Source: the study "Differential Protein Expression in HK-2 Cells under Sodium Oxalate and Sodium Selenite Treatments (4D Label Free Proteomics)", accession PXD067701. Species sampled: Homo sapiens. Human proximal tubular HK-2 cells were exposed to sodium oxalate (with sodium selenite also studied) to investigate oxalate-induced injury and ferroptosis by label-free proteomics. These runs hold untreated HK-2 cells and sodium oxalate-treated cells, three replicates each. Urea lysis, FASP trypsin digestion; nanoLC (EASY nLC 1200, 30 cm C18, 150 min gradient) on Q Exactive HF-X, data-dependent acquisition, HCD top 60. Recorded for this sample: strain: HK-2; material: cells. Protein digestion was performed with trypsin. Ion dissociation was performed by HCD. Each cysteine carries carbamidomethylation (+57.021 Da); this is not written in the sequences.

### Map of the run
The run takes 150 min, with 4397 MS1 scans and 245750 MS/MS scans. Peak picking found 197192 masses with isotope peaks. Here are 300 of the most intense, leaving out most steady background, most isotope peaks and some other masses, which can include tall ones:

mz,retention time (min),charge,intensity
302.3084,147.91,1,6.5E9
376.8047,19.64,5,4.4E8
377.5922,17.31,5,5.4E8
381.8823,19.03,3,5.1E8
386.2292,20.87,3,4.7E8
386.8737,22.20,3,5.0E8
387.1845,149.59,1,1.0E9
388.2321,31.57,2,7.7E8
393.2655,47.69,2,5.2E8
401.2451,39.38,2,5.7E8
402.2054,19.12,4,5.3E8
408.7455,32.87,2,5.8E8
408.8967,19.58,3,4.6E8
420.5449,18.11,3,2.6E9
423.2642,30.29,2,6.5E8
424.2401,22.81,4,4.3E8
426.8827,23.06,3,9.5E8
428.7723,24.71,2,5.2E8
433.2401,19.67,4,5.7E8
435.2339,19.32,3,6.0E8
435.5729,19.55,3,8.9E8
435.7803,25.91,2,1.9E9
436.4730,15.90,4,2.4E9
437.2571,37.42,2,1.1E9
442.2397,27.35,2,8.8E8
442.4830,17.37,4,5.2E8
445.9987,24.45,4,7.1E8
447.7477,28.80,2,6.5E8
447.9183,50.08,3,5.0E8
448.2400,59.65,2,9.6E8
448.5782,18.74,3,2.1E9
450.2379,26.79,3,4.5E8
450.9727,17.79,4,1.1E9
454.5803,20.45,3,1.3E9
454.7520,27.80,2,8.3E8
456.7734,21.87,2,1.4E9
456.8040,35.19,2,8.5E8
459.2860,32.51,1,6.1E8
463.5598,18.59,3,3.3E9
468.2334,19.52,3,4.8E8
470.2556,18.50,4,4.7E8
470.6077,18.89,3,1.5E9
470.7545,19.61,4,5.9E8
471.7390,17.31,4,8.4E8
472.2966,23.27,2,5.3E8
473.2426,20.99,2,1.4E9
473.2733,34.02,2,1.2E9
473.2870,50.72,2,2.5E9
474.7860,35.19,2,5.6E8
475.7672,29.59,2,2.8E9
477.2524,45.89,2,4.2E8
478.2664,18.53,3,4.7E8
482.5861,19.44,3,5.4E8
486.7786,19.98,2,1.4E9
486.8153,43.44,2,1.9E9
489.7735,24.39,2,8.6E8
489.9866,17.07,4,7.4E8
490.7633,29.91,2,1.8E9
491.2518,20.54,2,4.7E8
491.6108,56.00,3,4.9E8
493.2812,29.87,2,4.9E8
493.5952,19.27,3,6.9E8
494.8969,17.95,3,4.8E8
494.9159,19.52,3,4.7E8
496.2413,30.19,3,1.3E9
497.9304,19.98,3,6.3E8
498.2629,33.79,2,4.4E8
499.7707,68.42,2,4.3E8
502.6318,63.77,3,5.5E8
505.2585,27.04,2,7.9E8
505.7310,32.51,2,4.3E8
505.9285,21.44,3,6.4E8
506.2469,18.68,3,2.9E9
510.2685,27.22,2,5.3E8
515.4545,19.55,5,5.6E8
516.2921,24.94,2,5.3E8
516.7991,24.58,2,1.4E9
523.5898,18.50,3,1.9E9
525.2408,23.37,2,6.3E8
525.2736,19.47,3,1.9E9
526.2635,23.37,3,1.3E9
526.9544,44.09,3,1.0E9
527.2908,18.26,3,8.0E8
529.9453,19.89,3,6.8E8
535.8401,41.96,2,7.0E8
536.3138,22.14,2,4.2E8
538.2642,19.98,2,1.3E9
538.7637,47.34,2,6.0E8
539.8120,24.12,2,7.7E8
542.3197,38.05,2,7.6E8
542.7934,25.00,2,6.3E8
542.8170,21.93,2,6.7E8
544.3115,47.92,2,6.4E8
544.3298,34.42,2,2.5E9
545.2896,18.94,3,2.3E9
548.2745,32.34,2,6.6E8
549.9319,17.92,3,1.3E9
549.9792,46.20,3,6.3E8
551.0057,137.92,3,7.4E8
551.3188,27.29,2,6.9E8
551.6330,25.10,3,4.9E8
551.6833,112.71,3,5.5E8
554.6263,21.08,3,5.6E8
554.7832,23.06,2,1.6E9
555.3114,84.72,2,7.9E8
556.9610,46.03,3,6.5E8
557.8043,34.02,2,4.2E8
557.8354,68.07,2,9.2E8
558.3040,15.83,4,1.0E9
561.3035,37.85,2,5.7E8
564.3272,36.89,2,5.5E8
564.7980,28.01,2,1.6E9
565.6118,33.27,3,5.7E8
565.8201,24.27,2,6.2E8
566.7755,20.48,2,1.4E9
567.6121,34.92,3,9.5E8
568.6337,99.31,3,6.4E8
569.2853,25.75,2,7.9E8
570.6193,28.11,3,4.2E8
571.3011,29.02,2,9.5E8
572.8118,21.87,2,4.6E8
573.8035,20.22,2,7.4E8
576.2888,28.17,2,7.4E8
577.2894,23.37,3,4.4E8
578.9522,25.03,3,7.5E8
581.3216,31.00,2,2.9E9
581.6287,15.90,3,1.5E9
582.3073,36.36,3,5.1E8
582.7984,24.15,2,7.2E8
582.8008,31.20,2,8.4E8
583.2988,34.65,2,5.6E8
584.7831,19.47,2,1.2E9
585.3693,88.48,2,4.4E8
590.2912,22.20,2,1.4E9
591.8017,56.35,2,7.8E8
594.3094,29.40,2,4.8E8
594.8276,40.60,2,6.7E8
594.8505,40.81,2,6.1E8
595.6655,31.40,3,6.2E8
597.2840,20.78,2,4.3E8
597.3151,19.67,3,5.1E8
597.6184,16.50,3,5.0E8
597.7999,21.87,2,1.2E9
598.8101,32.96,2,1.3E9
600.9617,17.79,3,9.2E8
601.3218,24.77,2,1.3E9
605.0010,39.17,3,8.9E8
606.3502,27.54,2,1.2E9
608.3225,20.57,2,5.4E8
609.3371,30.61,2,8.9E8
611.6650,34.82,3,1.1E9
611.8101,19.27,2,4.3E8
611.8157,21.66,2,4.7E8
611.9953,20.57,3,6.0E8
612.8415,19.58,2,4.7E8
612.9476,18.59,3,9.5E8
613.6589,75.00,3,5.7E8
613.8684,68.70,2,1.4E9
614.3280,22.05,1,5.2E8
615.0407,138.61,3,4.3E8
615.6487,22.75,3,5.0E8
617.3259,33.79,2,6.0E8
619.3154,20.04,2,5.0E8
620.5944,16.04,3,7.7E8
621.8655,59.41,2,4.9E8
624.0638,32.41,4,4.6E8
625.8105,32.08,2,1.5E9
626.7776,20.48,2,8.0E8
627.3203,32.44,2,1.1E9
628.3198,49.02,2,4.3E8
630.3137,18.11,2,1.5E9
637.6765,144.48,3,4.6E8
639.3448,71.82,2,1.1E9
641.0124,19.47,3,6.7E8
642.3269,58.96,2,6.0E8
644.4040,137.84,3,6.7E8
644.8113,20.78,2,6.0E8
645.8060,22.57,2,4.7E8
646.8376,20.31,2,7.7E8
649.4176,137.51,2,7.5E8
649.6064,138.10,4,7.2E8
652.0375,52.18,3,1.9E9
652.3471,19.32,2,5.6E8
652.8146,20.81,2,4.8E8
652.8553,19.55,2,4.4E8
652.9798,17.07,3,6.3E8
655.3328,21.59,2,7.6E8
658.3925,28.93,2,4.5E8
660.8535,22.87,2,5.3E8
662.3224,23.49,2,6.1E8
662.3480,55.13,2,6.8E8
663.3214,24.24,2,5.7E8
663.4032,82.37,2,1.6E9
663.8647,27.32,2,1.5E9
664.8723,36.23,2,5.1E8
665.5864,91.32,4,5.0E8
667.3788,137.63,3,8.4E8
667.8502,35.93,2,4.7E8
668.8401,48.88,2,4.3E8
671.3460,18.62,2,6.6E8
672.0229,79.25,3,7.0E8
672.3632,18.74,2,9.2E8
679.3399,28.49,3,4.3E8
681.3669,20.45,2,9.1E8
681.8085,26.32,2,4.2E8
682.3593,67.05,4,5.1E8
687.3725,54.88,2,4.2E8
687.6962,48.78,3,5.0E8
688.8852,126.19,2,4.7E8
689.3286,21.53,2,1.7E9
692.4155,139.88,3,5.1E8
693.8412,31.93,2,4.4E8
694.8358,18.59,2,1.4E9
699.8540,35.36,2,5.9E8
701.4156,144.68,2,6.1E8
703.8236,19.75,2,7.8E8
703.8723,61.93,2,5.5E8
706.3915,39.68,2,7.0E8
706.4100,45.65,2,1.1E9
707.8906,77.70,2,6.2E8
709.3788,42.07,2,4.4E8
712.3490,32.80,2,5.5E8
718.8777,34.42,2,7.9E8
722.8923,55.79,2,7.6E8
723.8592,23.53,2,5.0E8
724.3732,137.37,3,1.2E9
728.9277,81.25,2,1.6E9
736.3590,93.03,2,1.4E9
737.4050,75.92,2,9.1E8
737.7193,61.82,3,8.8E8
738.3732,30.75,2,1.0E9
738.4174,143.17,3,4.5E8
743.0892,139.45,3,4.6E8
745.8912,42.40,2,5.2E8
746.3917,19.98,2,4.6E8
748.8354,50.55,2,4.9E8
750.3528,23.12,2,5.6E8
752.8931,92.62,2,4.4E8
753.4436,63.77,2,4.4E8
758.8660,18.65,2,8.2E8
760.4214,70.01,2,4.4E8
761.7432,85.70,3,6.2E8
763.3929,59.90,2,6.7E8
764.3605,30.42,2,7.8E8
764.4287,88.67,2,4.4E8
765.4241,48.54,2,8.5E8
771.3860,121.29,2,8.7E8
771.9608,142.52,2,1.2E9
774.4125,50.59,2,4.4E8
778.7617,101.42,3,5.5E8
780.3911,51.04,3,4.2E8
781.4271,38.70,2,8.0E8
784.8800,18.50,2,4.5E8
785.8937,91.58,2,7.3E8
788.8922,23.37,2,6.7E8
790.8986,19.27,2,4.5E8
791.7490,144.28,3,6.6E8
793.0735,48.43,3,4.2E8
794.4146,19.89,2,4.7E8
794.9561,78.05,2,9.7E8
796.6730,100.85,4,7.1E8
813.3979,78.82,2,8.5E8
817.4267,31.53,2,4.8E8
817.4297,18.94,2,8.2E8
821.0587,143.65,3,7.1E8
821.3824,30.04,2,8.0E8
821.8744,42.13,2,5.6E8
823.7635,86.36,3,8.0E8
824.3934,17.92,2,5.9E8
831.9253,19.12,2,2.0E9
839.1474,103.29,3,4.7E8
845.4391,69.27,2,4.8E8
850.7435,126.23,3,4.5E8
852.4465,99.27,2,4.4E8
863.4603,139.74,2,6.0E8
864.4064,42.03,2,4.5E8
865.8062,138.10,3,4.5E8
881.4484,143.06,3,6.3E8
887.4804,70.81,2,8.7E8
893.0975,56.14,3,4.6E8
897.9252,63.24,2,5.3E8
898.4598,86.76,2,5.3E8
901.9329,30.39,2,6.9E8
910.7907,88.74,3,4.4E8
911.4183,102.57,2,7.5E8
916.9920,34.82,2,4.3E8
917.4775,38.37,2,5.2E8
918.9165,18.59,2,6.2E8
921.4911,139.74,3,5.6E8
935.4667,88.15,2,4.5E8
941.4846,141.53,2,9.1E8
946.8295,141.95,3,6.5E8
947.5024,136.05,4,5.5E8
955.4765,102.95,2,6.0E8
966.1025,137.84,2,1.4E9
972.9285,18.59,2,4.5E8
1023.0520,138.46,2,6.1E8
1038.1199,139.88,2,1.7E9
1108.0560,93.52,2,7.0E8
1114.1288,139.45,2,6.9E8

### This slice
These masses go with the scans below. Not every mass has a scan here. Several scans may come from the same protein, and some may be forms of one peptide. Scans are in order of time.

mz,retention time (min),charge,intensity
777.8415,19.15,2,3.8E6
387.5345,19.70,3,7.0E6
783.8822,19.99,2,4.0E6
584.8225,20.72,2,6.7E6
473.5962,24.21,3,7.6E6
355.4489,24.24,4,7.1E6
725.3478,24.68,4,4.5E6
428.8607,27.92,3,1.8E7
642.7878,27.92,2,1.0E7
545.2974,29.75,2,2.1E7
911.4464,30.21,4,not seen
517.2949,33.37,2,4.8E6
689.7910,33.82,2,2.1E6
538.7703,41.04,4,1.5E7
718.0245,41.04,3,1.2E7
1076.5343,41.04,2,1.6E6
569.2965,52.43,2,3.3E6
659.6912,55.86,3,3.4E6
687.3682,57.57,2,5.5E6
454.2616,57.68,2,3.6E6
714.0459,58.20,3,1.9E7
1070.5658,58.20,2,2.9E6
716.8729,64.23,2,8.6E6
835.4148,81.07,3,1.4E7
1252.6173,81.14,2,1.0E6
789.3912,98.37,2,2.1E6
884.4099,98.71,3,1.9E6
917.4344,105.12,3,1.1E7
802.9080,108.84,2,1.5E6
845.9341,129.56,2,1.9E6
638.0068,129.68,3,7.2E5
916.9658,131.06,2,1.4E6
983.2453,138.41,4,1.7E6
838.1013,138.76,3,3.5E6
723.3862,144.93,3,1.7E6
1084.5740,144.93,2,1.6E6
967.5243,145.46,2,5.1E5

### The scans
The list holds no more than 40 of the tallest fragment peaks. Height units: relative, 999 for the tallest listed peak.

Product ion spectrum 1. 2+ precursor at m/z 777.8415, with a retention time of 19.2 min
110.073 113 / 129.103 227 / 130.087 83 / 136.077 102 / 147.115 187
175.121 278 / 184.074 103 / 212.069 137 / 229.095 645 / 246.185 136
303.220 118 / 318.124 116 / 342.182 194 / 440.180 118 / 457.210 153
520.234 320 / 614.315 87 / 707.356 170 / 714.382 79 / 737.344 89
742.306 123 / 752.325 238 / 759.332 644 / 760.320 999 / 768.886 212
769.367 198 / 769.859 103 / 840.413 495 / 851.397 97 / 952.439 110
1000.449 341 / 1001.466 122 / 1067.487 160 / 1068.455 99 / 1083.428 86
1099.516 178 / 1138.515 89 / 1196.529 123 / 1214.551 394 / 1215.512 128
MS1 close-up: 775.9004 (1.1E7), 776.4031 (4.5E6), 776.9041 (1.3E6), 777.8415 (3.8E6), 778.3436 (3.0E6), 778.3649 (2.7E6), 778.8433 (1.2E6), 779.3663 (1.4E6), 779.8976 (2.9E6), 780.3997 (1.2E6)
Peaks accounted for:
175.121 y1 +R
752.325 y6
851.397 y7 +V
952.439 y8 +T
1067.487 y9 +D
1138.515 y10 +A
First choice: EGETADTVGCCSLR [90%]

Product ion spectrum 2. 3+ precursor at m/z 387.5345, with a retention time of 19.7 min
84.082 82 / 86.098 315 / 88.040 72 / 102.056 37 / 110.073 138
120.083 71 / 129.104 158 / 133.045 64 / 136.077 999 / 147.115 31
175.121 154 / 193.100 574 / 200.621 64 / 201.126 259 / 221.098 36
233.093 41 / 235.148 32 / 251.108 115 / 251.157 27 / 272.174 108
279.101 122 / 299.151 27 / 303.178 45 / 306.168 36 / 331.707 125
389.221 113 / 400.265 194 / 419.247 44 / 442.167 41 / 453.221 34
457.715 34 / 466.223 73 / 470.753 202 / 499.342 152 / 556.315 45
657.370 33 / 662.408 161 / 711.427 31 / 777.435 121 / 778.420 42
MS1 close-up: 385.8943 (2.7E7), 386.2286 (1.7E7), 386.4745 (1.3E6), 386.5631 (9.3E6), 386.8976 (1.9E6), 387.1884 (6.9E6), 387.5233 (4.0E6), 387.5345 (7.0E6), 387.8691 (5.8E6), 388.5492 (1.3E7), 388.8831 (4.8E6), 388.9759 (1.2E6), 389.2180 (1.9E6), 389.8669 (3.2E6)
Peaks accounted for:
175.121 y1 +R
272.174 y2 +P
499.342 y4 +VK
662.408 y5 +Y
331.707 y5++
777.435 y6 +D
389.221 y6++
470.753 y7++ +Y
221.098 b2 +GY
193.100 a2
251.108 internal-YD-CO
279.101 internal-YD
442.167 internal-YYD
84.082 K-NH3 immonium
88.040 D immonium
136.077 Y immonium
First choice: GYYDYVKPR [99%]

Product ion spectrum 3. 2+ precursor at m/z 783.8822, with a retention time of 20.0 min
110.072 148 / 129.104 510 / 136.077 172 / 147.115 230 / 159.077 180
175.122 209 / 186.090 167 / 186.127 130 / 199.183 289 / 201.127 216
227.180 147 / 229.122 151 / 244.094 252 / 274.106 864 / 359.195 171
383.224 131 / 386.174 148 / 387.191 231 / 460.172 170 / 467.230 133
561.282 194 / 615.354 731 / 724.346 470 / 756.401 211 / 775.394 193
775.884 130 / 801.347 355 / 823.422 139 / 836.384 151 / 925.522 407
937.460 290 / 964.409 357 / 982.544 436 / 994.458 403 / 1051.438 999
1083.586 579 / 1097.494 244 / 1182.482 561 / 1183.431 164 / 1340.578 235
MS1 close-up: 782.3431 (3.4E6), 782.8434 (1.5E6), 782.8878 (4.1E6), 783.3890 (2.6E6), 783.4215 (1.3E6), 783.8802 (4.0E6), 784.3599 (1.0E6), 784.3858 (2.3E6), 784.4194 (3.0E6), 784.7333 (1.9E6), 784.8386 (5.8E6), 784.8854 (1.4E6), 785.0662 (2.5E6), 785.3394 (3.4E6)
Peaks accounted for:
175.122 y1 +R
561.282 y5
724.346 y6 +Y
823.422 y7 +V
937.460 y8 +N
1097.494 y9 +C
1340.578 y11 +DQ
227.180 b2 +IL
199.183 a2
136.077 Y immonium
First choice: ILDQCNVYNSGQR [99%]

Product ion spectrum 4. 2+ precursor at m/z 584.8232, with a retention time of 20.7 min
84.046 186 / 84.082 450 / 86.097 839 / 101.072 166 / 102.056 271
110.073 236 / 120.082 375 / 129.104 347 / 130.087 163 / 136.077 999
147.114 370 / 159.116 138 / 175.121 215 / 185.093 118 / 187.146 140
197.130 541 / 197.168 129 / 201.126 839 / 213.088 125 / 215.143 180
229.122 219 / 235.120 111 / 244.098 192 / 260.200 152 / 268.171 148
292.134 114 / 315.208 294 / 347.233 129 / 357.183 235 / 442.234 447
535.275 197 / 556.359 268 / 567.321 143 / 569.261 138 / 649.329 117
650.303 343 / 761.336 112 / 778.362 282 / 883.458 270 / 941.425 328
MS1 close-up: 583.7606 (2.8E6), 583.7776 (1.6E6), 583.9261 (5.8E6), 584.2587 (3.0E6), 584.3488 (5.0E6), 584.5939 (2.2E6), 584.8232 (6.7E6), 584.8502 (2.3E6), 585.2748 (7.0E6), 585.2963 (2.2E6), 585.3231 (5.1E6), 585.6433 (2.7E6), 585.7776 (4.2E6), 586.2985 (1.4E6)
Peaks accounted for:
147.114 y1 +K
315.208 y3 +PA
883.458 y8
442.234 y8++
215.143 b2 +LT
129.104 y1-H2O
130.087 y1-NH3
201.126 y2-NH3
197.130 b2-H2O
268.171 b3-H2O
187.146 a2
357.183 internal-ENI
569.261 internal-PDENI
84.046 E-H2O immonium
84.082 K-NH3 immonium
86.097 L/I immonium
102.056 E immonium
First choice: LTAPDENIPAK [70%]; or another sequence or form [30%]

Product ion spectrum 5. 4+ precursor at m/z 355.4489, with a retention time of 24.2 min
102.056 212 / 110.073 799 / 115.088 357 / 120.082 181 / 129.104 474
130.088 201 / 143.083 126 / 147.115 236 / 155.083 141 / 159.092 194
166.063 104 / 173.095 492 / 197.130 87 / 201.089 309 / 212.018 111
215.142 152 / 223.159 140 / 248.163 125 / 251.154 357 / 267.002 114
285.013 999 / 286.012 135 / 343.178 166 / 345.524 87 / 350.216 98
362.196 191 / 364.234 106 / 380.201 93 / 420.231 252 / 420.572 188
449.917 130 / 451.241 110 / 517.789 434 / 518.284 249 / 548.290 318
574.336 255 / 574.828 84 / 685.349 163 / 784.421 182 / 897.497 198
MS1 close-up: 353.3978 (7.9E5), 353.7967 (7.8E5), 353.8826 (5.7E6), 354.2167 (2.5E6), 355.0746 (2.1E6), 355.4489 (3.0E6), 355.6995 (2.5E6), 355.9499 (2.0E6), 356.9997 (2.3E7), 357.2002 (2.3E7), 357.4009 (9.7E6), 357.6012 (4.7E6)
Peaks accounted for:
147.115 y1 +K
248.163 y2 +T
548.290 y4 +WN
685.349 y5 +H
343.178 y5++
784.421 y6 +V
897.497 y7 +L
517.789 y8++ +H
345.524 y8+++
574.336 y9++ +L
449.917 y11+++ +AE
143.083 b2 +AA
129.104 y1-H2O
130.088 y1-NH3
173.095 y3-NH3++
115.088 a2
201.089 internal-AE
223.159 internal-LH-CO
251.154 internal-LH
102.056 E immonium
110.073 H immonium
159.092 W immonium
First choice: AAELHLVHWNTK [99%]

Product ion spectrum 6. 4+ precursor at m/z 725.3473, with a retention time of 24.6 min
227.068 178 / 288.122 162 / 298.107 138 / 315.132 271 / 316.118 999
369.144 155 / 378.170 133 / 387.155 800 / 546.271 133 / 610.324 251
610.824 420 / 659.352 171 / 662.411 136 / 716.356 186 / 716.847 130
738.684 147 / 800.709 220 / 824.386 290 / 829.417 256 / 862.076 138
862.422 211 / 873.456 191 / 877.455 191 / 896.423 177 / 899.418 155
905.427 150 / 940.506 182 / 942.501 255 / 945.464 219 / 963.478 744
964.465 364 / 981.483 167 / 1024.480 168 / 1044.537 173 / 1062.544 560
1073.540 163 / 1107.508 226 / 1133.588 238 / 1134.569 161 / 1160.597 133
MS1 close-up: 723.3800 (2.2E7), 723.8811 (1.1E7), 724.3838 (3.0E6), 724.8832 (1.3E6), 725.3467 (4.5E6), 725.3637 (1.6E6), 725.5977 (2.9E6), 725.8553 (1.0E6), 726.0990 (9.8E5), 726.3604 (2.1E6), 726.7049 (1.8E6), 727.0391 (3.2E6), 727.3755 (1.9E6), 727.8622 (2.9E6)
Peaks accounted for:
662.411 y5
940.506 y7 +YD
1160.597 y9 +GY
963.478 y15++
1107.508 y17++ +CQ
738.684 y17+++
800.709 y18+++ +W
824.386 y19+++ +A
862.076 y20+++ +L
315.132 b3 +NAE
298.107 b3-NH3
369.144 internal-QEE-H2O
378.170 internal-DYV
387.155 internal-QEE
First choice: NAELAWCQEEHKNQGYYDYVKPR [90%]

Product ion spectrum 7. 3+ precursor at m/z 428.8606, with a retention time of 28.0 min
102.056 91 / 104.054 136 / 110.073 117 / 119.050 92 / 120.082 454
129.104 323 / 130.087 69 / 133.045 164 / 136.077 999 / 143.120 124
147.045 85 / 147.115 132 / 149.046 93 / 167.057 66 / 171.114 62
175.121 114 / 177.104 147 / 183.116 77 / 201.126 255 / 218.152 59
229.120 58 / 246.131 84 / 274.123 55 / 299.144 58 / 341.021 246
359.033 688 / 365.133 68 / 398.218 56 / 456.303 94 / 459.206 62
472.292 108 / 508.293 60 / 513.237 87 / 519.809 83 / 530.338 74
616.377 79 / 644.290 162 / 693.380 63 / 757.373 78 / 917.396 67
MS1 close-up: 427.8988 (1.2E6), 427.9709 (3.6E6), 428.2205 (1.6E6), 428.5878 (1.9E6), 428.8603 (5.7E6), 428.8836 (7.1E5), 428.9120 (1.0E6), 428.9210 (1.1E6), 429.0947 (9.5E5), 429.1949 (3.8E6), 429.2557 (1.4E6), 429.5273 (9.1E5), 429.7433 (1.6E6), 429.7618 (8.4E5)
Peaks accounted for:
147.115 y1 +K
398.218 y3 +NH
513.237 y4 +D
644.290 y5 +M
757.373 y6 +I
917.396 y7 +C
459.206 y7++
129.104 y1-H2O
130.087 y1-NH3
246.131 internal-CI-CO
274.123 internal-CI
365.133 internal-GFC
104.054 M immonium
110.073 H immonium
120.082 F immonium
133.045 C(cam) immonium
136.077 Y immonium
First choice: YGFCIMDNHK [98%]

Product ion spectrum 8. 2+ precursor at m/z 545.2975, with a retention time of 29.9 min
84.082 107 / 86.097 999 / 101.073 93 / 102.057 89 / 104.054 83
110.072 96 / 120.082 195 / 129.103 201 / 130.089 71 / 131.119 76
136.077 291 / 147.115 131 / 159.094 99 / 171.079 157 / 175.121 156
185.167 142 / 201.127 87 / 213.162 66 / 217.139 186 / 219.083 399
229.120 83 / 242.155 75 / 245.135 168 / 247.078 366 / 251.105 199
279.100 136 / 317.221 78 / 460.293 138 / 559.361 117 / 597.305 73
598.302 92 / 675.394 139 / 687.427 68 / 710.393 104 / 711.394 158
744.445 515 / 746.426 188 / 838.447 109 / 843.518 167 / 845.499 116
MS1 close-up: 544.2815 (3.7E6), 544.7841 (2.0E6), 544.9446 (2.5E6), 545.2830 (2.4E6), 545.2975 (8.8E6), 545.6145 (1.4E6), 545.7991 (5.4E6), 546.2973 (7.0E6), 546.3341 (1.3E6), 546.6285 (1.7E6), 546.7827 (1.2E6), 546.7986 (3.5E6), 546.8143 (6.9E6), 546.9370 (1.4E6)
Peaks accounted for:
175.121 y1 +R
460.293 y4 +AIT
559.361 y5 +V
687.427 y6 +Q
744.445 y7 +G
843.518 y8 +V
247.078 b2 +DM
219.083 a2
86.097 L/I immonium
101.073 Q immonium
104.054 M immonium
First choice: DMVGQVAITR [99%]

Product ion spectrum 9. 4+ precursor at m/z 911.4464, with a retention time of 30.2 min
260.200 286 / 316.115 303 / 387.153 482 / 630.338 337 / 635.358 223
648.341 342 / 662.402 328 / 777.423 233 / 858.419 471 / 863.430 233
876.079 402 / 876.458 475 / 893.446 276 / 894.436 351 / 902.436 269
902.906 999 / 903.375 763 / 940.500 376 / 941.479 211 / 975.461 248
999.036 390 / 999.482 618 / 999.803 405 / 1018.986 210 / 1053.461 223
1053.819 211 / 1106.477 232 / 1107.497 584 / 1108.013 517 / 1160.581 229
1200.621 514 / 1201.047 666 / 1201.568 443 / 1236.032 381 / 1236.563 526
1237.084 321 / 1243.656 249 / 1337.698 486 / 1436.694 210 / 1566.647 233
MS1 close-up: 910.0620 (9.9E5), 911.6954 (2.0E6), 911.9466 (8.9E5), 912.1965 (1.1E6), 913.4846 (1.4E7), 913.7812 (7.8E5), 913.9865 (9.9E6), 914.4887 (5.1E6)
Compared with scan 6, the neutral mass is about 744.40 Da heavier. Shared peaks include scan 6's y5, y7, y9 and y17++.
Peaks accounted for:
662.402 y5
777.423 y6 +D
940.500 y7 +Y
1160.581 y9 +GY
1107.497 y17++
648.341 b5
1243.656 b11
1018.986 y16-NH3++
630.338 b5-H2O
First choice: EVQKYPNAELAWCQEEHKNQGYYDYVKPR [90%]

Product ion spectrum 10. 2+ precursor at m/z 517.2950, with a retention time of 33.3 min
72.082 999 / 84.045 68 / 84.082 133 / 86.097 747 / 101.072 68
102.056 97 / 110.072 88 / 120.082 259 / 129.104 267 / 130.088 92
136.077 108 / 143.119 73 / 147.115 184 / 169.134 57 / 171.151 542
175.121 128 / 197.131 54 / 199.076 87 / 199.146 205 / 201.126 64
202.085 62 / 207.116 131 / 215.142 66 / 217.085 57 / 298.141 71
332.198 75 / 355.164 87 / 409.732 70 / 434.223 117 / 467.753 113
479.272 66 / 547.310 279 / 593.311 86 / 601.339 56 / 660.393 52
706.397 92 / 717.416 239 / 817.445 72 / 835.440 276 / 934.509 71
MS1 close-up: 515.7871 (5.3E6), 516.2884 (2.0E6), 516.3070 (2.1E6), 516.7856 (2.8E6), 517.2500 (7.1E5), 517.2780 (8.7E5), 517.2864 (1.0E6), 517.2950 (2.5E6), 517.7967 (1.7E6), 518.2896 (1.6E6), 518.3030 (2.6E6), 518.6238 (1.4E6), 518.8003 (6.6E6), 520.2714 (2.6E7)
Peaks accounted for:
147.115 y1 +K
332.198 y3 +GQ
479.272 y4 +F
593.311 y5 +N
706.397 y6 +L
835.440 y7 +E
934.509 y8 +V
199.146 b2 +VV
129.104 y1-H2O
130.088 y1-NH3
171.151 a2
72.082 V immonium
84.045 E-H2O immonium
84.082 K-NH3 immonium
86.097 L/I immonium
101.072 Q immonium
102.056 E immonium
120.082 F immonium
First choice: VVELNFGQK [99%]

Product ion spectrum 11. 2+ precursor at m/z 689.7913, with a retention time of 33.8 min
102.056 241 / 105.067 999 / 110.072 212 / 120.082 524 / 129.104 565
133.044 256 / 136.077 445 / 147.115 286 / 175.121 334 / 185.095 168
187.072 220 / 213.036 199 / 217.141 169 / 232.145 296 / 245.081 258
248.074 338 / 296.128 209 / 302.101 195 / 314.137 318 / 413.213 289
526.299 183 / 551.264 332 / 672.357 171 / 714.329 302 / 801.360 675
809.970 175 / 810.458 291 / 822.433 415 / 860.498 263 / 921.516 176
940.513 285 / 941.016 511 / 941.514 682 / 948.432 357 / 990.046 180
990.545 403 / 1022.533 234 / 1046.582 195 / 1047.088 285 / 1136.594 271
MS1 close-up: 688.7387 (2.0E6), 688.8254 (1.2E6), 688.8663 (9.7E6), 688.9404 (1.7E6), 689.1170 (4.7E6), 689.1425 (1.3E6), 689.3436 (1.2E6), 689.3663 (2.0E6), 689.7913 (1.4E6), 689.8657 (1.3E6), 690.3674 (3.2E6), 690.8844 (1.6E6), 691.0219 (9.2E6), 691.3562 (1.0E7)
Peaks accounted for:
175.121 y1 +R
232.145 y2 +G
551.264 y5 +GFD
714.329 y6 +Y
801.360 y7 +S
948.432 y8 +F
187.072 b2 +GE
302.101 b3 +D
102.056 E immonium
120.082 F immonium
136.077 Y immonium
First choice: GEDEFSYGFDGR [99%]

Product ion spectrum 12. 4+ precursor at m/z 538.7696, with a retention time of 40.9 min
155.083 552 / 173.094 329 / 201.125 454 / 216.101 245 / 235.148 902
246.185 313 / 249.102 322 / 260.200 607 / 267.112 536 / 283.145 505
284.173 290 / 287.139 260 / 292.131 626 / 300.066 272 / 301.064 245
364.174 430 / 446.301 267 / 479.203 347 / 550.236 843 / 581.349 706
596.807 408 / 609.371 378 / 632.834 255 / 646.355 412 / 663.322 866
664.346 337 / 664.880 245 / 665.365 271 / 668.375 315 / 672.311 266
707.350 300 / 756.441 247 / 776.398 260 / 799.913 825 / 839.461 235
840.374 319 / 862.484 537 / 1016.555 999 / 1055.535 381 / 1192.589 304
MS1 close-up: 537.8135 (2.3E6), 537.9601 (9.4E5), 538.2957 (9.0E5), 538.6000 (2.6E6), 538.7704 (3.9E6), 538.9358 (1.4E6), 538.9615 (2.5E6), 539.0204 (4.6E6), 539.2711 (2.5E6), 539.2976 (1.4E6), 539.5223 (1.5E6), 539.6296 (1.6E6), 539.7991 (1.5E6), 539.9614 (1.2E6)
Peaks accounted for:
284.173 y2 +HK
581.349 y5 +PSL
668.375 y6 +S
1055.535 y10
1192.589 y11 +H
596.807 y11++
292.131 b3 +SGF
First choice: SGFYVGSYVHGAMQSPSLHK [90%]

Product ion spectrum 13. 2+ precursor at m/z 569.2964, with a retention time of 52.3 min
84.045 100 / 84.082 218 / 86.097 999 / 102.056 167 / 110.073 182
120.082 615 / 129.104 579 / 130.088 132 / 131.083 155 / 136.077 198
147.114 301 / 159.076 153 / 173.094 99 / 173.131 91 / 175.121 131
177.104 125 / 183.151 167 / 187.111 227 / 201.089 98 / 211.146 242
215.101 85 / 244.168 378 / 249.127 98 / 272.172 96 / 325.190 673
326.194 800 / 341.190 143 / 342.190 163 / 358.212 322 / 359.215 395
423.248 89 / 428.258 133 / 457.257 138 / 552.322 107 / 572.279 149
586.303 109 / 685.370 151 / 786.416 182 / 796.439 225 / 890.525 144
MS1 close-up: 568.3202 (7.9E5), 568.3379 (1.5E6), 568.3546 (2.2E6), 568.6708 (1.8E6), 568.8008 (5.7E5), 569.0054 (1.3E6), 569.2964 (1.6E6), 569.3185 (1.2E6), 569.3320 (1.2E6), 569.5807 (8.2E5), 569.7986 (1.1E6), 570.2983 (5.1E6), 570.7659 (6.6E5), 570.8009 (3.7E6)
Peaks accounted for:
175.121 y1 +R
272.172 y2 +P
457.257 y4 +GQ
572.279 y5 +D
685.370 y6 +L
786.416 y7 +T
177.104 a2
84.045 Q-NH3 immonium
86.097 L/I immonium
120.082 F immonium
First choice: GFFTLDGQPR [95%]

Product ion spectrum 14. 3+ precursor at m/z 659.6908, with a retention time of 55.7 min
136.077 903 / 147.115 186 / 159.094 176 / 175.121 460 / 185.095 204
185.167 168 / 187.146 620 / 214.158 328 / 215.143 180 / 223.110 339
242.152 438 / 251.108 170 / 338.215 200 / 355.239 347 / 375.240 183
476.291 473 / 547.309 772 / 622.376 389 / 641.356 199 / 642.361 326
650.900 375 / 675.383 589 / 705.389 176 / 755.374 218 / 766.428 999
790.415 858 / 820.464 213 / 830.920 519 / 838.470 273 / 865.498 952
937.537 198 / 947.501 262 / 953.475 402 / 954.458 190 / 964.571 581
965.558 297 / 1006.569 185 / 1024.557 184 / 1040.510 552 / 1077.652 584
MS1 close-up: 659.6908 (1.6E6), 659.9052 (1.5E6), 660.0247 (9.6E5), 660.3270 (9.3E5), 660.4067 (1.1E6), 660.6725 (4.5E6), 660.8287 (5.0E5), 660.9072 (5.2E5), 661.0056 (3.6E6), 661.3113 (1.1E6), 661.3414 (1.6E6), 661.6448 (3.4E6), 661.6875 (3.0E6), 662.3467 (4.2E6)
Peaks accounted for:
175.121 y1 +R
375.240 y3 +SL
476.291 y4 +T
675.383 y6 +QA
790.415 y7 +D
953.475 y8 +Y
1040.510 y9 +S
838.470 b8
937.537 b9 +V
1024.557 b10 +S
820.464 b8-H2O
1006.569 b10-H2O
185.095 a2
136.077 Y immonium
First choice: DPSLKPLSVSYDQATSLR [90%]

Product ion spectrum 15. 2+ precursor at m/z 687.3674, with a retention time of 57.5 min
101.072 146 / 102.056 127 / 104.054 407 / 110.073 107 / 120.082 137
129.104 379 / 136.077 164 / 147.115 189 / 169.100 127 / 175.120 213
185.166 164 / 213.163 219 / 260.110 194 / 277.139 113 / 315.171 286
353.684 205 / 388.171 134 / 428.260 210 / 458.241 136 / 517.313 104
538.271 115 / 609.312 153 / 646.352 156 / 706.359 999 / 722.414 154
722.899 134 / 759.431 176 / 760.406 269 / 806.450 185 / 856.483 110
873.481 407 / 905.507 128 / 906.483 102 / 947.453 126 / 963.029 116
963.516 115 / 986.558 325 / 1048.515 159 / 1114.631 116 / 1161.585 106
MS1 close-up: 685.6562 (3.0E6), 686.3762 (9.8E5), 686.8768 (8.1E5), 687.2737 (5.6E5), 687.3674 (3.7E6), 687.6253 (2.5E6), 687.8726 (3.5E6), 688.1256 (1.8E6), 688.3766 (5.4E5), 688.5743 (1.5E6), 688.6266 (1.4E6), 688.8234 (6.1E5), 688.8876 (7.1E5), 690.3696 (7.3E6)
Peaks accounted for:
147.115 y1 +K
517.313 y4 +ELQ
646.352 y5 +E
759.431 y6 +L
873.481 y7 +N
986.558 y8 +L
1114.631 y9 +Q
260.110 b3 +AGM
388.171 b4 +Q
129.104 y1-H2O
101.072 a2
102.056 E immonium
104.054 M immonium
First choice: AGMQLNLEELQK [99%]

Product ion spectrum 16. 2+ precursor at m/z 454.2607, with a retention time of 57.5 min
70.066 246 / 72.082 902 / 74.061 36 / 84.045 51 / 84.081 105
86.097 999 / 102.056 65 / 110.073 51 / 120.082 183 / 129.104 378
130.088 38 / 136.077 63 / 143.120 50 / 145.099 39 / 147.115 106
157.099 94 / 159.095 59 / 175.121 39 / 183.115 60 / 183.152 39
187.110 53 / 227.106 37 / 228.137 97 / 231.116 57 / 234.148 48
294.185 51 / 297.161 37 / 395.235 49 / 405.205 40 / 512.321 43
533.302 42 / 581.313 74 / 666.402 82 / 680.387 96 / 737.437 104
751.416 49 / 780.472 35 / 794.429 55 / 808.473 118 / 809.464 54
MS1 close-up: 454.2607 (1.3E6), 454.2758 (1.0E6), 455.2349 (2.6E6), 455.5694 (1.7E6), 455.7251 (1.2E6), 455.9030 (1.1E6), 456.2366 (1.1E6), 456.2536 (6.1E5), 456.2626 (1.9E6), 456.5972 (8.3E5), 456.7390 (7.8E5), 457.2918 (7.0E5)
Peaks accounted for:
147.115 y1 +K
234.148 y2 +S
680.387 y5 +FWI
157.099 b2 +GV
228.137 b3 +A
130.088 y1-NH3
129.104 a2
72.082 V immonium
84.081 K-NH3 immonium
86.097 L/I immonium
120.082 F immonium
159.095 W immonium
First choice: GVAFWISK [70%]; or another sequence or form [30%]

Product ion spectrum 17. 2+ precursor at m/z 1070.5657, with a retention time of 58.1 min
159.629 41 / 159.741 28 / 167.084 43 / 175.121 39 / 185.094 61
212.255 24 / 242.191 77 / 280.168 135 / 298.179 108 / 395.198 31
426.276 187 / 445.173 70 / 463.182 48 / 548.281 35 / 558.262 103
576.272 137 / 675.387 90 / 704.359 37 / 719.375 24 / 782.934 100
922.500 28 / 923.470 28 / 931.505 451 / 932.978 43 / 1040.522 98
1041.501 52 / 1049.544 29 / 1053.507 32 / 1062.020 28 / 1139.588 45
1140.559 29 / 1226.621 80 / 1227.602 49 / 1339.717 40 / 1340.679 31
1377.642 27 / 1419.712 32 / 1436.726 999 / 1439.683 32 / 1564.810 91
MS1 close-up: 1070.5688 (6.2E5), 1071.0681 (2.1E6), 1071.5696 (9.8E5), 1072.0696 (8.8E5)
Against scan 14, the neutral mass is about 163.07 Da heavier. The peaks in common include that scan's y1, y6 and y9.
Peaks accounted for:
175.121 y1 +R
675.387 y6
1040.522 y9 +SYD
1139.588 y10 +V
1226.621 y11 +S
1339.717 y12 +L
1436.726 y13 +P
1564.810 y14 +K
782.934 y14++
931.505 y17++ +PSL
463.182 b4
576.272 b5 +L
704.359 b6 +K
1419.712 y13-NH3
922.500 y17-H2O++
445.173 b4-H2O
558.262 b5-H2O
548.281 a5
1062.020 parent-NH3++
167.084 internal-PS-H2O
185.094 internal-PS
242.191 internal-LK
280.168 internal-PSL-H2O
298.179 internal-PSL
426.276 internal-PSLK
First choice: YDPSLKPLSVSYDQATSLR [90%]

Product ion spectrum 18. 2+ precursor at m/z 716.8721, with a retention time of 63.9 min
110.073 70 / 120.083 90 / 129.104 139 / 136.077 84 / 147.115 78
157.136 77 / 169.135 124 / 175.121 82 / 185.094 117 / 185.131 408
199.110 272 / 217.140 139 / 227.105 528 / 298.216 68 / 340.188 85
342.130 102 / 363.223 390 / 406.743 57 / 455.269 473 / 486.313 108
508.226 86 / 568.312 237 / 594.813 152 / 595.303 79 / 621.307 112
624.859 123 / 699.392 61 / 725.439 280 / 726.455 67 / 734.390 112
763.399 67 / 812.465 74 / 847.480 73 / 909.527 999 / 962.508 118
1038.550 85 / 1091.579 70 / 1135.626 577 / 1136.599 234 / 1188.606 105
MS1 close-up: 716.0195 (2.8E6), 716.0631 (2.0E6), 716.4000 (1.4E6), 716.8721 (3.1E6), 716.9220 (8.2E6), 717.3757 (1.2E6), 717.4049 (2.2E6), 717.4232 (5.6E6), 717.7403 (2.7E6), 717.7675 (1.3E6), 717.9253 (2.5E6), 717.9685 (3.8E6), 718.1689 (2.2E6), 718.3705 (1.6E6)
Peaks accounted for:
147.115 y1 +K
508.226 y4 +NCS
621.307 y5 +I
734.390 y6 +I
847.480 y7 +I
962.508 y8 +D
1188.606 y10 +PE
594.813 y10++
129.104 y1-H2O
217.140 a2
First choice: IMPEDIIINCSK [90%]

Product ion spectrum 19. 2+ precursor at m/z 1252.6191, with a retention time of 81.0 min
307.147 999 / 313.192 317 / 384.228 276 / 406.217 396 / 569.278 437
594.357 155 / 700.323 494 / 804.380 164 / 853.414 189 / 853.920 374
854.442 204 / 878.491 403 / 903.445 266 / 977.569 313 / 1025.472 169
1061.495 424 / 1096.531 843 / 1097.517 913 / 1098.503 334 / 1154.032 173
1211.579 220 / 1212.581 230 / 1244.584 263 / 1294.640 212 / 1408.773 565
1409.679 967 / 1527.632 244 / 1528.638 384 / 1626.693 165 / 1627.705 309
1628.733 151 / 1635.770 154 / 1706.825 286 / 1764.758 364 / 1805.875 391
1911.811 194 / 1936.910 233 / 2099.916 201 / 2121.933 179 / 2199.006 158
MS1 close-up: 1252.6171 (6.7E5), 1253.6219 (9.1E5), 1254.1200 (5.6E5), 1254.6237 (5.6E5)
Peaks accounted for:
307.147 y2 +CK
406.217 y3 +V
569.278 y4 +Y
700.323 y5 +M
1096.531 y9
1527.632 y13
1626.693 y14 +V
313.192 b3 +VVN
384.228 b4 +A
594.357 b6 +PI
878.491 b8 +FH
977.569 b9 +V
853.414 b16++
853.920 b16++ M+1
1528.638 y13 M+1
1627.705 y14 M+1
First choice: VVNAPIFHVNSDDPEAVMYVCK [99%]

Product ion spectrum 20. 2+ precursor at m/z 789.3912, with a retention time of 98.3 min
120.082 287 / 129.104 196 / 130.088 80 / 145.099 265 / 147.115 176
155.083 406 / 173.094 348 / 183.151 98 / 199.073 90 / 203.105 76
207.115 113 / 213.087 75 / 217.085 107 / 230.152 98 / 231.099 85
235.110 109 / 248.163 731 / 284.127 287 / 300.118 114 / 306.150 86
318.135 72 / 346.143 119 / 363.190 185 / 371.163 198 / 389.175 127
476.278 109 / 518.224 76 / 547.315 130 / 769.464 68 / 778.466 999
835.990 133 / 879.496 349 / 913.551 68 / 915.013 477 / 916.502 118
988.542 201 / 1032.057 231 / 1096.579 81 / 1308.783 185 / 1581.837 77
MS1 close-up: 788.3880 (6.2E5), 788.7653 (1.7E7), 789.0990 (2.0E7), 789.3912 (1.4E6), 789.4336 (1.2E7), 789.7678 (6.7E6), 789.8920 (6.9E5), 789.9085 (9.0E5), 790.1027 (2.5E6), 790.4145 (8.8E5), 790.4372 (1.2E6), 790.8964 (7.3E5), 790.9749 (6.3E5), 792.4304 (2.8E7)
Peaks accounted for:
147.115 y1 +K
129.104 y1-H2O
130.088 y1-NH3
First choice: GILAMIDEGETDWK [45%]; or another sequence or form [55%]

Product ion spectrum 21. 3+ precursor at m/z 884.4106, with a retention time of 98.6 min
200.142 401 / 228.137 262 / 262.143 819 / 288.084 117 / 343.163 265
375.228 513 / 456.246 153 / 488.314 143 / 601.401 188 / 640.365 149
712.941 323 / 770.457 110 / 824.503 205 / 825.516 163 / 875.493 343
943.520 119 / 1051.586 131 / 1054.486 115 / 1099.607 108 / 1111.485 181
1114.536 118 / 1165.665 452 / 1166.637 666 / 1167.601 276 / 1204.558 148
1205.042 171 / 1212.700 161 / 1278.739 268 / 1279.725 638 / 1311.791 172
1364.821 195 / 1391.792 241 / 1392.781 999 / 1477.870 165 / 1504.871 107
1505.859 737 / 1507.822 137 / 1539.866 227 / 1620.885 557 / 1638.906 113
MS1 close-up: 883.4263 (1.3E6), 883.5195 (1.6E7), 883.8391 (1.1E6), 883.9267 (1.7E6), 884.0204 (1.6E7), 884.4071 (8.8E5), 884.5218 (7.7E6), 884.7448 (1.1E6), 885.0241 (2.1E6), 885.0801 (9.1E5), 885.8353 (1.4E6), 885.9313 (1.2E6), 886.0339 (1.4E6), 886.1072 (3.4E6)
Peaks accounted for:
1111.485 y19++
1204.558 y21++ +SV
First choice: GWSVDFSRPQLGEDEFSYGFDGR [35%]; or another sequence or form [65%]

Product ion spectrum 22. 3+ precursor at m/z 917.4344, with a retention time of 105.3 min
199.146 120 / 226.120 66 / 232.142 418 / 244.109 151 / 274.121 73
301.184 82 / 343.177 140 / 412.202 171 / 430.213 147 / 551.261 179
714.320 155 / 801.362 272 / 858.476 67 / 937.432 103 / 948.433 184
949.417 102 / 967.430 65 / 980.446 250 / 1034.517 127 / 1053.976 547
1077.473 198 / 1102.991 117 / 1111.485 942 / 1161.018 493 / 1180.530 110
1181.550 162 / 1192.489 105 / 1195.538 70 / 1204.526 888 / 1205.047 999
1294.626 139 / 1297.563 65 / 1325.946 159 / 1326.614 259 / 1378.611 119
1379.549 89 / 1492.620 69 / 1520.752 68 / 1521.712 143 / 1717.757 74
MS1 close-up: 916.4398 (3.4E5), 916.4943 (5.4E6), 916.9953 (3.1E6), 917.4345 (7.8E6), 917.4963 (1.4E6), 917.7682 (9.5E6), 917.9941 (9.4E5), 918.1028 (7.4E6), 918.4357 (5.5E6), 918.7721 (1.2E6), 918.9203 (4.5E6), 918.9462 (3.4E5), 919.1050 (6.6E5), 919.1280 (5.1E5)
Compared with scan 11, the neutral mass is about 1371.71 Da heavier. The peaks in common include that scan's y2, y5, y6, y7 and y8.
Peaks accounted for:
232.142 y2 +GR
551.261 y5 +GFD
714.320 y6 +Y
801.362 y7 +S
948.433 y8 +F
1077.473 y9 +E
1192.489 y10 +D
980.446 y17++
1053.976 y18++ +F
1111.485 y19++ +D
1161.018 y20++ +V
1204.526 y21++ +S
1297.563 y22++ +W
343.177 b3 +VGW
430.213 b4 +S
1034.517 b9
1102.991 y19-NH3++
1195.538 y21-H2O++
412.202 b4-H2O
226.120 internal-PQ
244.109 internal-GW
274.121 internal-WS
First choice: VGWSVDFSRPQLGEDEFSYGFDGR [99%]

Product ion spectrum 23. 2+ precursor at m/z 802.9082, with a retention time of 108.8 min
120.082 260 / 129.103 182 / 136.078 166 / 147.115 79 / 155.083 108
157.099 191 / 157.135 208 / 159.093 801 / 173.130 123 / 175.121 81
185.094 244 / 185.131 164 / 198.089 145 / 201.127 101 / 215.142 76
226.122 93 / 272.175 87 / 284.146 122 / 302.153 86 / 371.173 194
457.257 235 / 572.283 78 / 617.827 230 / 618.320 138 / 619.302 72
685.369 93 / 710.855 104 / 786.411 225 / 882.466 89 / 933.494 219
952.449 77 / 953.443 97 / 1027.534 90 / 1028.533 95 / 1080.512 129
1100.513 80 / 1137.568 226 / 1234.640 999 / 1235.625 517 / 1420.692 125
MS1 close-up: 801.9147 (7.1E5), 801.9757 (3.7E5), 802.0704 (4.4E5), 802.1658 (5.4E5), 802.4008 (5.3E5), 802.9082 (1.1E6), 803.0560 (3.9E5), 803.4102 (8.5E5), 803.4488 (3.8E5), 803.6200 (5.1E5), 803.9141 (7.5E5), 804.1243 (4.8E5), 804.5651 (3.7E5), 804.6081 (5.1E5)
Against scan 13, this peptide measures about 467.22 Da heavier. Recurring here: scan 13's y1, y2, y4, y5, y6 and y7.
Peaks accounted for:
175.121 y1 +R
272.175 y2 +P
457.257 y4 +GQ
572.283 y5 +D
685.369 y6 +L
786.411 y7 +T
933.494 y8 +F
1137.568 y10 +GF
1234.640 y11 +P
617.827 y11++
1420.692 y12 +W
710.855 y12++
185.094 b2 +SP
371.173 b3 +W
157.099 a2
155.083 internal-PG
215.142 internal-TL
226.122 internal-QP
302.153 internal-PGF
120.082 F immonium
159.093 W immonium
First choice: SPWPGFFTLDGQPR [99%]

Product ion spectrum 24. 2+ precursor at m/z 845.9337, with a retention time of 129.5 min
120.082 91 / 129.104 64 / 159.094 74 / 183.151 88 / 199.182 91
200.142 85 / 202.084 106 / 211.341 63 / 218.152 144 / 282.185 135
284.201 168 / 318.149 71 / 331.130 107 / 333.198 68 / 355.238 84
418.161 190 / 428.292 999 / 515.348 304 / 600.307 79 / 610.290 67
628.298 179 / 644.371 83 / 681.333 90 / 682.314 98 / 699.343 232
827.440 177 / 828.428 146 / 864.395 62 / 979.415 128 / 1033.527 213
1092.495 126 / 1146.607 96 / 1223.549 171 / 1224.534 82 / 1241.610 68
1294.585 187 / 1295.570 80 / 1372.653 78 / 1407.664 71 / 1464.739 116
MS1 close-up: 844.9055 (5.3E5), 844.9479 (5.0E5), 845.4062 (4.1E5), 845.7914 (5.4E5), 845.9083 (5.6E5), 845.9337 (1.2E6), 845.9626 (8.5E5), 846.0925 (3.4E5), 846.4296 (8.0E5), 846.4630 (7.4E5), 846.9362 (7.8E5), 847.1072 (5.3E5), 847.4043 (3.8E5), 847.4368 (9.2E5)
Peaks accounted for:
333.198 y2 +WK
864.395 y7
979.415 y8 +D
1092.495 y9 +I
1223.549 y10 +M
1294.585 y11 +A
1407.664 y12 +L
284.201 b3 +LGI
129.104 y1-H2O
159.094 W immonium
First choice: LGILAMIDEGETDWK [90%]

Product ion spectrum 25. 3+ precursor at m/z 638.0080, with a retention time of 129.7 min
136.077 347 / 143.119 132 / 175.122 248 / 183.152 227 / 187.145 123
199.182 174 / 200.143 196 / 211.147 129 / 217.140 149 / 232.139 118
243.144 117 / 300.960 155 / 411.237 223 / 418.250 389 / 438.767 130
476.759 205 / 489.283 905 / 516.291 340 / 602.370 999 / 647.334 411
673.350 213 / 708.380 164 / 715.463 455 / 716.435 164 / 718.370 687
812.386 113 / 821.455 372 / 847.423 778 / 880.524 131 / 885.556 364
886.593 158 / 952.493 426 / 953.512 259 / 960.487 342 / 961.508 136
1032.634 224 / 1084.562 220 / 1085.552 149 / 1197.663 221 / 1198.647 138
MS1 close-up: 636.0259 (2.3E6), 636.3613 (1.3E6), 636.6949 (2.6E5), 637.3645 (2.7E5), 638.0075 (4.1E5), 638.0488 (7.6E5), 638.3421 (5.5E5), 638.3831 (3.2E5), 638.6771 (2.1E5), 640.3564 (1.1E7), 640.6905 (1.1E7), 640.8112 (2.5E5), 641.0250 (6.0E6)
Peaks accounted for:
175.122 y1 +R
516.291 y4 +NNL
647.334 y5 +M
718.370 y6 +A
847.423 y7 +E
960.487 y8 +L
708.380 b6
821.455 b7 +L
411.237 b7++
952.493 b8 +M
476.759 b8++
First choice: KDHVLDLMLEAMNNLR [99%]

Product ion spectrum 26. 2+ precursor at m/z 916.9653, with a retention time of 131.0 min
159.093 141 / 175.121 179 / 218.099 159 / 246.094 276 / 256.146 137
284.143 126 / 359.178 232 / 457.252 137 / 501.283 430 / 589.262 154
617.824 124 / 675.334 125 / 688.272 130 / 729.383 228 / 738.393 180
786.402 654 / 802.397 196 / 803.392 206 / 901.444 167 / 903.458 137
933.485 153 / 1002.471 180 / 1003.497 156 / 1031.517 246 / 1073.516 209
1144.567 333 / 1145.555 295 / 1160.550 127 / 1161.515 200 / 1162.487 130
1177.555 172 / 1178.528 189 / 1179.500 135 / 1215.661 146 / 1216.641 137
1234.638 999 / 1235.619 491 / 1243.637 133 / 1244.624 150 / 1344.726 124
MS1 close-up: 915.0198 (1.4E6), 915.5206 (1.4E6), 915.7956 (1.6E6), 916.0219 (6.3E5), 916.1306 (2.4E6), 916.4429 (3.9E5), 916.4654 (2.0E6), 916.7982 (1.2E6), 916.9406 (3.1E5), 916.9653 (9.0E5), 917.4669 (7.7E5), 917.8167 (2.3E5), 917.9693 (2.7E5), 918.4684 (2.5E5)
Against scan 23, the neutral mass is about 228.11 Da heavier. The peaks in common include scan 23's y1, y4, y7, y8, y11 and y11++.
Peaks accounted for:
175.121 y1 +R
457.252 y4 +GQP
786.402 y7 +TLD
933.485 y8 +F
1234.638 y11 +PGF
617.824 y11++
1216.641 y11-H2O
1243.637 b11-H2O
159.093 W immonium
First choice: LDSPWPGFFTLDGQPR [65%]; or another sequence or form [35%]

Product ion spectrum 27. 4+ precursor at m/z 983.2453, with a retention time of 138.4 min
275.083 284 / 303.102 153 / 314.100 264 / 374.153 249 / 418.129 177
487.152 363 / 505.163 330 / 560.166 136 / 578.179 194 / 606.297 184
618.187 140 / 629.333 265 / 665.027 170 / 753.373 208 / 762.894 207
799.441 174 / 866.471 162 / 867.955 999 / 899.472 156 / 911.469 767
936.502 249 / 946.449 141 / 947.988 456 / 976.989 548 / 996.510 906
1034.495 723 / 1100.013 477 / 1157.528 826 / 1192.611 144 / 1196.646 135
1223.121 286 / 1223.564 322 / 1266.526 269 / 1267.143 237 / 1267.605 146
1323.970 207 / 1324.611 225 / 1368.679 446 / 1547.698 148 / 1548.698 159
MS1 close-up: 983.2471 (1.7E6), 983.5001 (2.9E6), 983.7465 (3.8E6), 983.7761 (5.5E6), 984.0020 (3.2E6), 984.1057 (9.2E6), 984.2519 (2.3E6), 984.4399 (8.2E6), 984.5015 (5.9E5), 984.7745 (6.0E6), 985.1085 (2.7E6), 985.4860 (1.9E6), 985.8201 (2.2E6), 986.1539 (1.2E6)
Peaks accounted for:
629.333 y5
799.441 y7 +AV
936.502 y8 +H
1196.646 y10 +FI
899.472 y15++
947.988 y16++ +P
996.510 y17++ +P
275.083 b2 +NC
374.153 b3 +V
1547.698 b13
1548.698 b13 M+1
First choice: NCVVELNFGQKEEPFFPPPEEFVFIHAVPVEER [90%]

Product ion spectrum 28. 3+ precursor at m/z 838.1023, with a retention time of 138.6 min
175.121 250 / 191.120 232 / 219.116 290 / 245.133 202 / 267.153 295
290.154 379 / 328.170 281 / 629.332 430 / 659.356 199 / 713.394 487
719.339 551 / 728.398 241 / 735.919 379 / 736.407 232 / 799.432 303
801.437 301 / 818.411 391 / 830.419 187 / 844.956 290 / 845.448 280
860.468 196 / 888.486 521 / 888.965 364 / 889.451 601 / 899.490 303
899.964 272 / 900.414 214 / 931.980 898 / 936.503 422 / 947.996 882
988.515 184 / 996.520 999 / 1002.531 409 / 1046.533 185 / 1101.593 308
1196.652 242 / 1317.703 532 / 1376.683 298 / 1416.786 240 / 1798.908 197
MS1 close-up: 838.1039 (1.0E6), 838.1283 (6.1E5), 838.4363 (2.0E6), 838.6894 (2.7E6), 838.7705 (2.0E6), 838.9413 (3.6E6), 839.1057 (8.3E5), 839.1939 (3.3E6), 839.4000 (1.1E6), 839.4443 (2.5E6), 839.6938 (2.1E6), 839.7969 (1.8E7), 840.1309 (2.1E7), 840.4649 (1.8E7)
Relative to scan 27, the neutral mass is about 1417.67 Da lighter. The peaks in common include scan 27's y5, y7, y8, y10, y16++ and y17++.
Peaks accounted for:
175.121 y1 +R
629.332 y5
728.398 y6 +V
799.432 y7 +A
936.503 y8 +H
1196.652 y10 +FI
947.996 y16++
996.520 y17++ +P
713.394 y12-NH3++
First choice: EPFFPPPEEFVFIHAVPVEER [90%]

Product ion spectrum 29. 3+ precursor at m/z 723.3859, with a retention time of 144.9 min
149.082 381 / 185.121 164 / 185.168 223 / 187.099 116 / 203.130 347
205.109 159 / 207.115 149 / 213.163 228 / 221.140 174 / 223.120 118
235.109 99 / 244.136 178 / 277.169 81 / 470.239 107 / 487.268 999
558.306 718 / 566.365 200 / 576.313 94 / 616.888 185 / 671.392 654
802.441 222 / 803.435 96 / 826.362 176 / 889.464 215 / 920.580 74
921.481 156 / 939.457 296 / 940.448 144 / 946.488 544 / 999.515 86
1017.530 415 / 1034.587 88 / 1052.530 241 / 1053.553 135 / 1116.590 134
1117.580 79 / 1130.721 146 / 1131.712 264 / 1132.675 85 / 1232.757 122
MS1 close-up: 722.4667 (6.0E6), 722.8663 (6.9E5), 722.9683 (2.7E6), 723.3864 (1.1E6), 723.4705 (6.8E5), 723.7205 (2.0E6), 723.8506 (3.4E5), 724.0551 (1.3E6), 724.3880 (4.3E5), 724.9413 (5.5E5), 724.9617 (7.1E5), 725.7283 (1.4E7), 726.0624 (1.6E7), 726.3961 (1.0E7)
Peaks accounted for:
487.268 y5
244.136 y5++
558.306 y6 +A
671.392 y7 +L
802.441 y8 +M
889.464 y9 +S
946.488 y10 +G
1017.530 y11 +A
1116.590 y12 +V
235.109 b2 +YA
826.362 b7
939.457 b8 +I
1052.530 b9 +L
187.099 y4-NH3++
470.239 y5-NH3
999.515 y11-H2O
207.115 a2
185.168 internal-LV-CO
213.163 internal-LV
First choice: YADTLFDILVAGSMLAPGGTR [99%]

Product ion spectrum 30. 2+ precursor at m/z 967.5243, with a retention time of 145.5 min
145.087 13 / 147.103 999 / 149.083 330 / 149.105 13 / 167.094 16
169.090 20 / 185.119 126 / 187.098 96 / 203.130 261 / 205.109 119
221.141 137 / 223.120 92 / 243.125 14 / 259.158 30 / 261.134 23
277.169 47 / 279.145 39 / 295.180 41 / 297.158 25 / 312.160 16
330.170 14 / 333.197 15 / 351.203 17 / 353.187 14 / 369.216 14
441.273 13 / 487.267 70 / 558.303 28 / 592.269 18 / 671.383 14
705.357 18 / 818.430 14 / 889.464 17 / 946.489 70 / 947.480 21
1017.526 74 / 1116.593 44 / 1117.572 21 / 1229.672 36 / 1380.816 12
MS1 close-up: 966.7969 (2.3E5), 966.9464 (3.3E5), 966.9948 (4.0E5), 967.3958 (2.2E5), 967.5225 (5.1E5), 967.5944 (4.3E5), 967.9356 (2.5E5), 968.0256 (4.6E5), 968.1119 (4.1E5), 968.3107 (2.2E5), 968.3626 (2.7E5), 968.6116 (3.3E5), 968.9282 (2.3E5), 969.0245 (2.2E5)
Relative to scan 29, this peptide measures about 234.10 Da lighter. Shared peaks include that scan's y5, y6, y7, y9, y10, y11 and y12. Moved by the same mass: that scan's b7 to 592.269 (b5 here), b8 to 705.357 (b6 here), b9 to 818.430 (b7 here).
Peaks accounted for:
333.197 y3 +GTR
487.267 y5 +PG
558.303 y6 +A
671.383 y7 +L
889.464 y9 +SM
946.489 y10 +G
1017.526 y11 +A
1116.593 y12 +V
1229.672 y13 +L
330.170 b3 +DTL
592.269 b5 +FD
705.357 b6 +I
818.430 b7 +L
312.160 b3-H2O
First choice: DTLFDILVAGSMLAPGGTR [90%]

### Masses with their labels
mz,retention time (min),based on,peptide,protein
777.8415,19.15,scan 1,EGETADTVGCCSLR,TOP1
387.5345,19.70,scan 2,GYYDYVKPR,OGDH
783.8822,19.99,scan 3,ILDQCNVYNSGQR,HNRNPUL2
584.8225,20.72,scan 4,LTAPDENIPAK (uncertain),"TOP1, if the peptide is right"
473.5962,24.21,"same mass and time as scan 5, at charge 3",AAELHLVHWNTK,CA2
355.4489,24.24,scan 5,AAELHLVHWNTK,CA2
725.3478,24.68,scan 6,NAELAWCQEEHKNQGYYDYVKPR,OGDH
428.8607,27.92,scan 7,YGFCIMDNHK,TOP1
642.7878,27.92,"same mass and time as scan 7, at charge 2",YGFCIMDNHK,TOP1
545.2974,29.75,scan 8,DMVGQVAITR,OGDH
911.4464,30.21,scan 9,EVQKYPNAELAWCQEEHKNQGYYDYVKPR,OGDH
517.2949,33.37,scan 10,VVELNFGQK,HNRNPUL2
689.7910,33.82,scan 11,GEDEFSYGFDGR,HNRNPUL2
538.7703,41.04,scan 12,SGFYVGSYVHGAMQSPSLHK,TSFM
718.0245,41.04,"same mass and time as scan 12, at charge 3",SGFYVGSYVHGAMQSPSLHK,TSFM
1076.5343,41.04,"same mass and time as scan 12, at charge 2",SGFYVGSYVHGAMQSPSLHK,TSFM
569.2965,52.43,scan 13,GFFTLDGQPR,OGDH
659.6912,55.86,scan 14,DPSLKPLSVSYDQATSLR,CA2
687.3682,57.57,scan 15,AGMQLNLEELQK,GOLGA2
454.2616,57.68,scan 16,GVAFWISK (uncertain),"HNRNPUL2, if the peptide is right"
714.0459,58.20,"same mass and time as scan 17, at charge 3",YDPSLKPLSVSYDQATSLR,CA2
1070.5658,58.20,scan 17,YDPSLKPLSVSYDQATSLR,CA2
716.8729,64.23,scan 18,IMPEDIIINCSK,TOP1
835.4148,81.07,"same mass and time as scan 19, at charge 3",VVNAPIFHVNSDDPEAVMYVCK,OGDH
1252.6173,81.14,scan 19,VVNAPIFHVNSDDPEAVMYVCK,OGDH
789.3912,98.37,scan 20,GILAMIDEGETDWK (only a guess),"PPA1, if the peptide is right"
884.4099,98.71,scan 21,GWSVDFSRPQLGEDEFSYGFDGR (only a guess),"HNRNPUL2, if the peptide is right"
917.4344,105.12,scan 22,VGWSVDFSRPQLGEDEFSYGFDGR,HNRNPUL2
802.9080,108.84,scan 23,SPWPGFFTLDGQPR,OGDH
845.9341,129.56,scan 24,LGILAMIDEGETDWK,PPA1
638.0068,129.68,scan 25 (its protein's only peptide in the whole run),KDHVLDLMLEAMNNLR,GALNT6 (rests on one peptide)
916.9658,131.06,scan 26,LDSPWPGFFTLDGQPR (uncertain),"OGDH, if the peptide is right"
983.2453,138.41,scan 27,NCVVELNFGQKEEPFFPPPEEFVFIHAVPVEER,HNRNPUL2
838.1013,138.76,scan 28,EPFFPPPEEFVFIHAVPVEER,HNRNPUL2
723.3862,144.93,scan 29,YADTLFDILVAGSMLAPGGTR,BZW2
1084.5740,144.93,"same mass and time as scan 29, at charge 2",YADTLFDILVAGSMLAPGGTR,BZW2
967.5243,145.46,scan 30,DTLFDILVAGSMLAPGGTR,BZW2

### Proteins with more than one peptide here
- Scans 1, 7 and 18: 3 peptides of DNA topoisomerase 1 (TOP1, P11387). These scans cover residues 338-347, 377-388 and 495-508 of its 765 residues. Scan 4 may belong here too.
- Scans 2, 6, 8, 9, 13, 19 and 23: 7 peptides of 2-oxoglutarate dehydrogenase complex component E1 (OGDH, Q02218). These scans cover residues 467-488, 587-600, 920-929 and 944-972 of its 1023 residues. Scan 26 may belong here too.
- Scans 3, 10, 11, 22, 27 and 28: 6 peptides of Heterogeneous nuclear ribonucleoprotein U-like protein 2 (HNRNPUL2, Q1KMD3). These scans cover residues 316-339, 407-439 and 534-546 of its 747 residues. Scans 16 and 21 may belong here too.
- Scans 5, 14 and 17: 3 peptides of Carbonic anhydrase 2 (CA2, P00918). These scans cover residues 40-58 and 115-126 of its 260 residues.
- Scans 29 and 30: 2 peptides of eIF5-mimic protein 1 (BZW2, Q9Y6E2). These scans cover residues 64-84 of its 419 residues.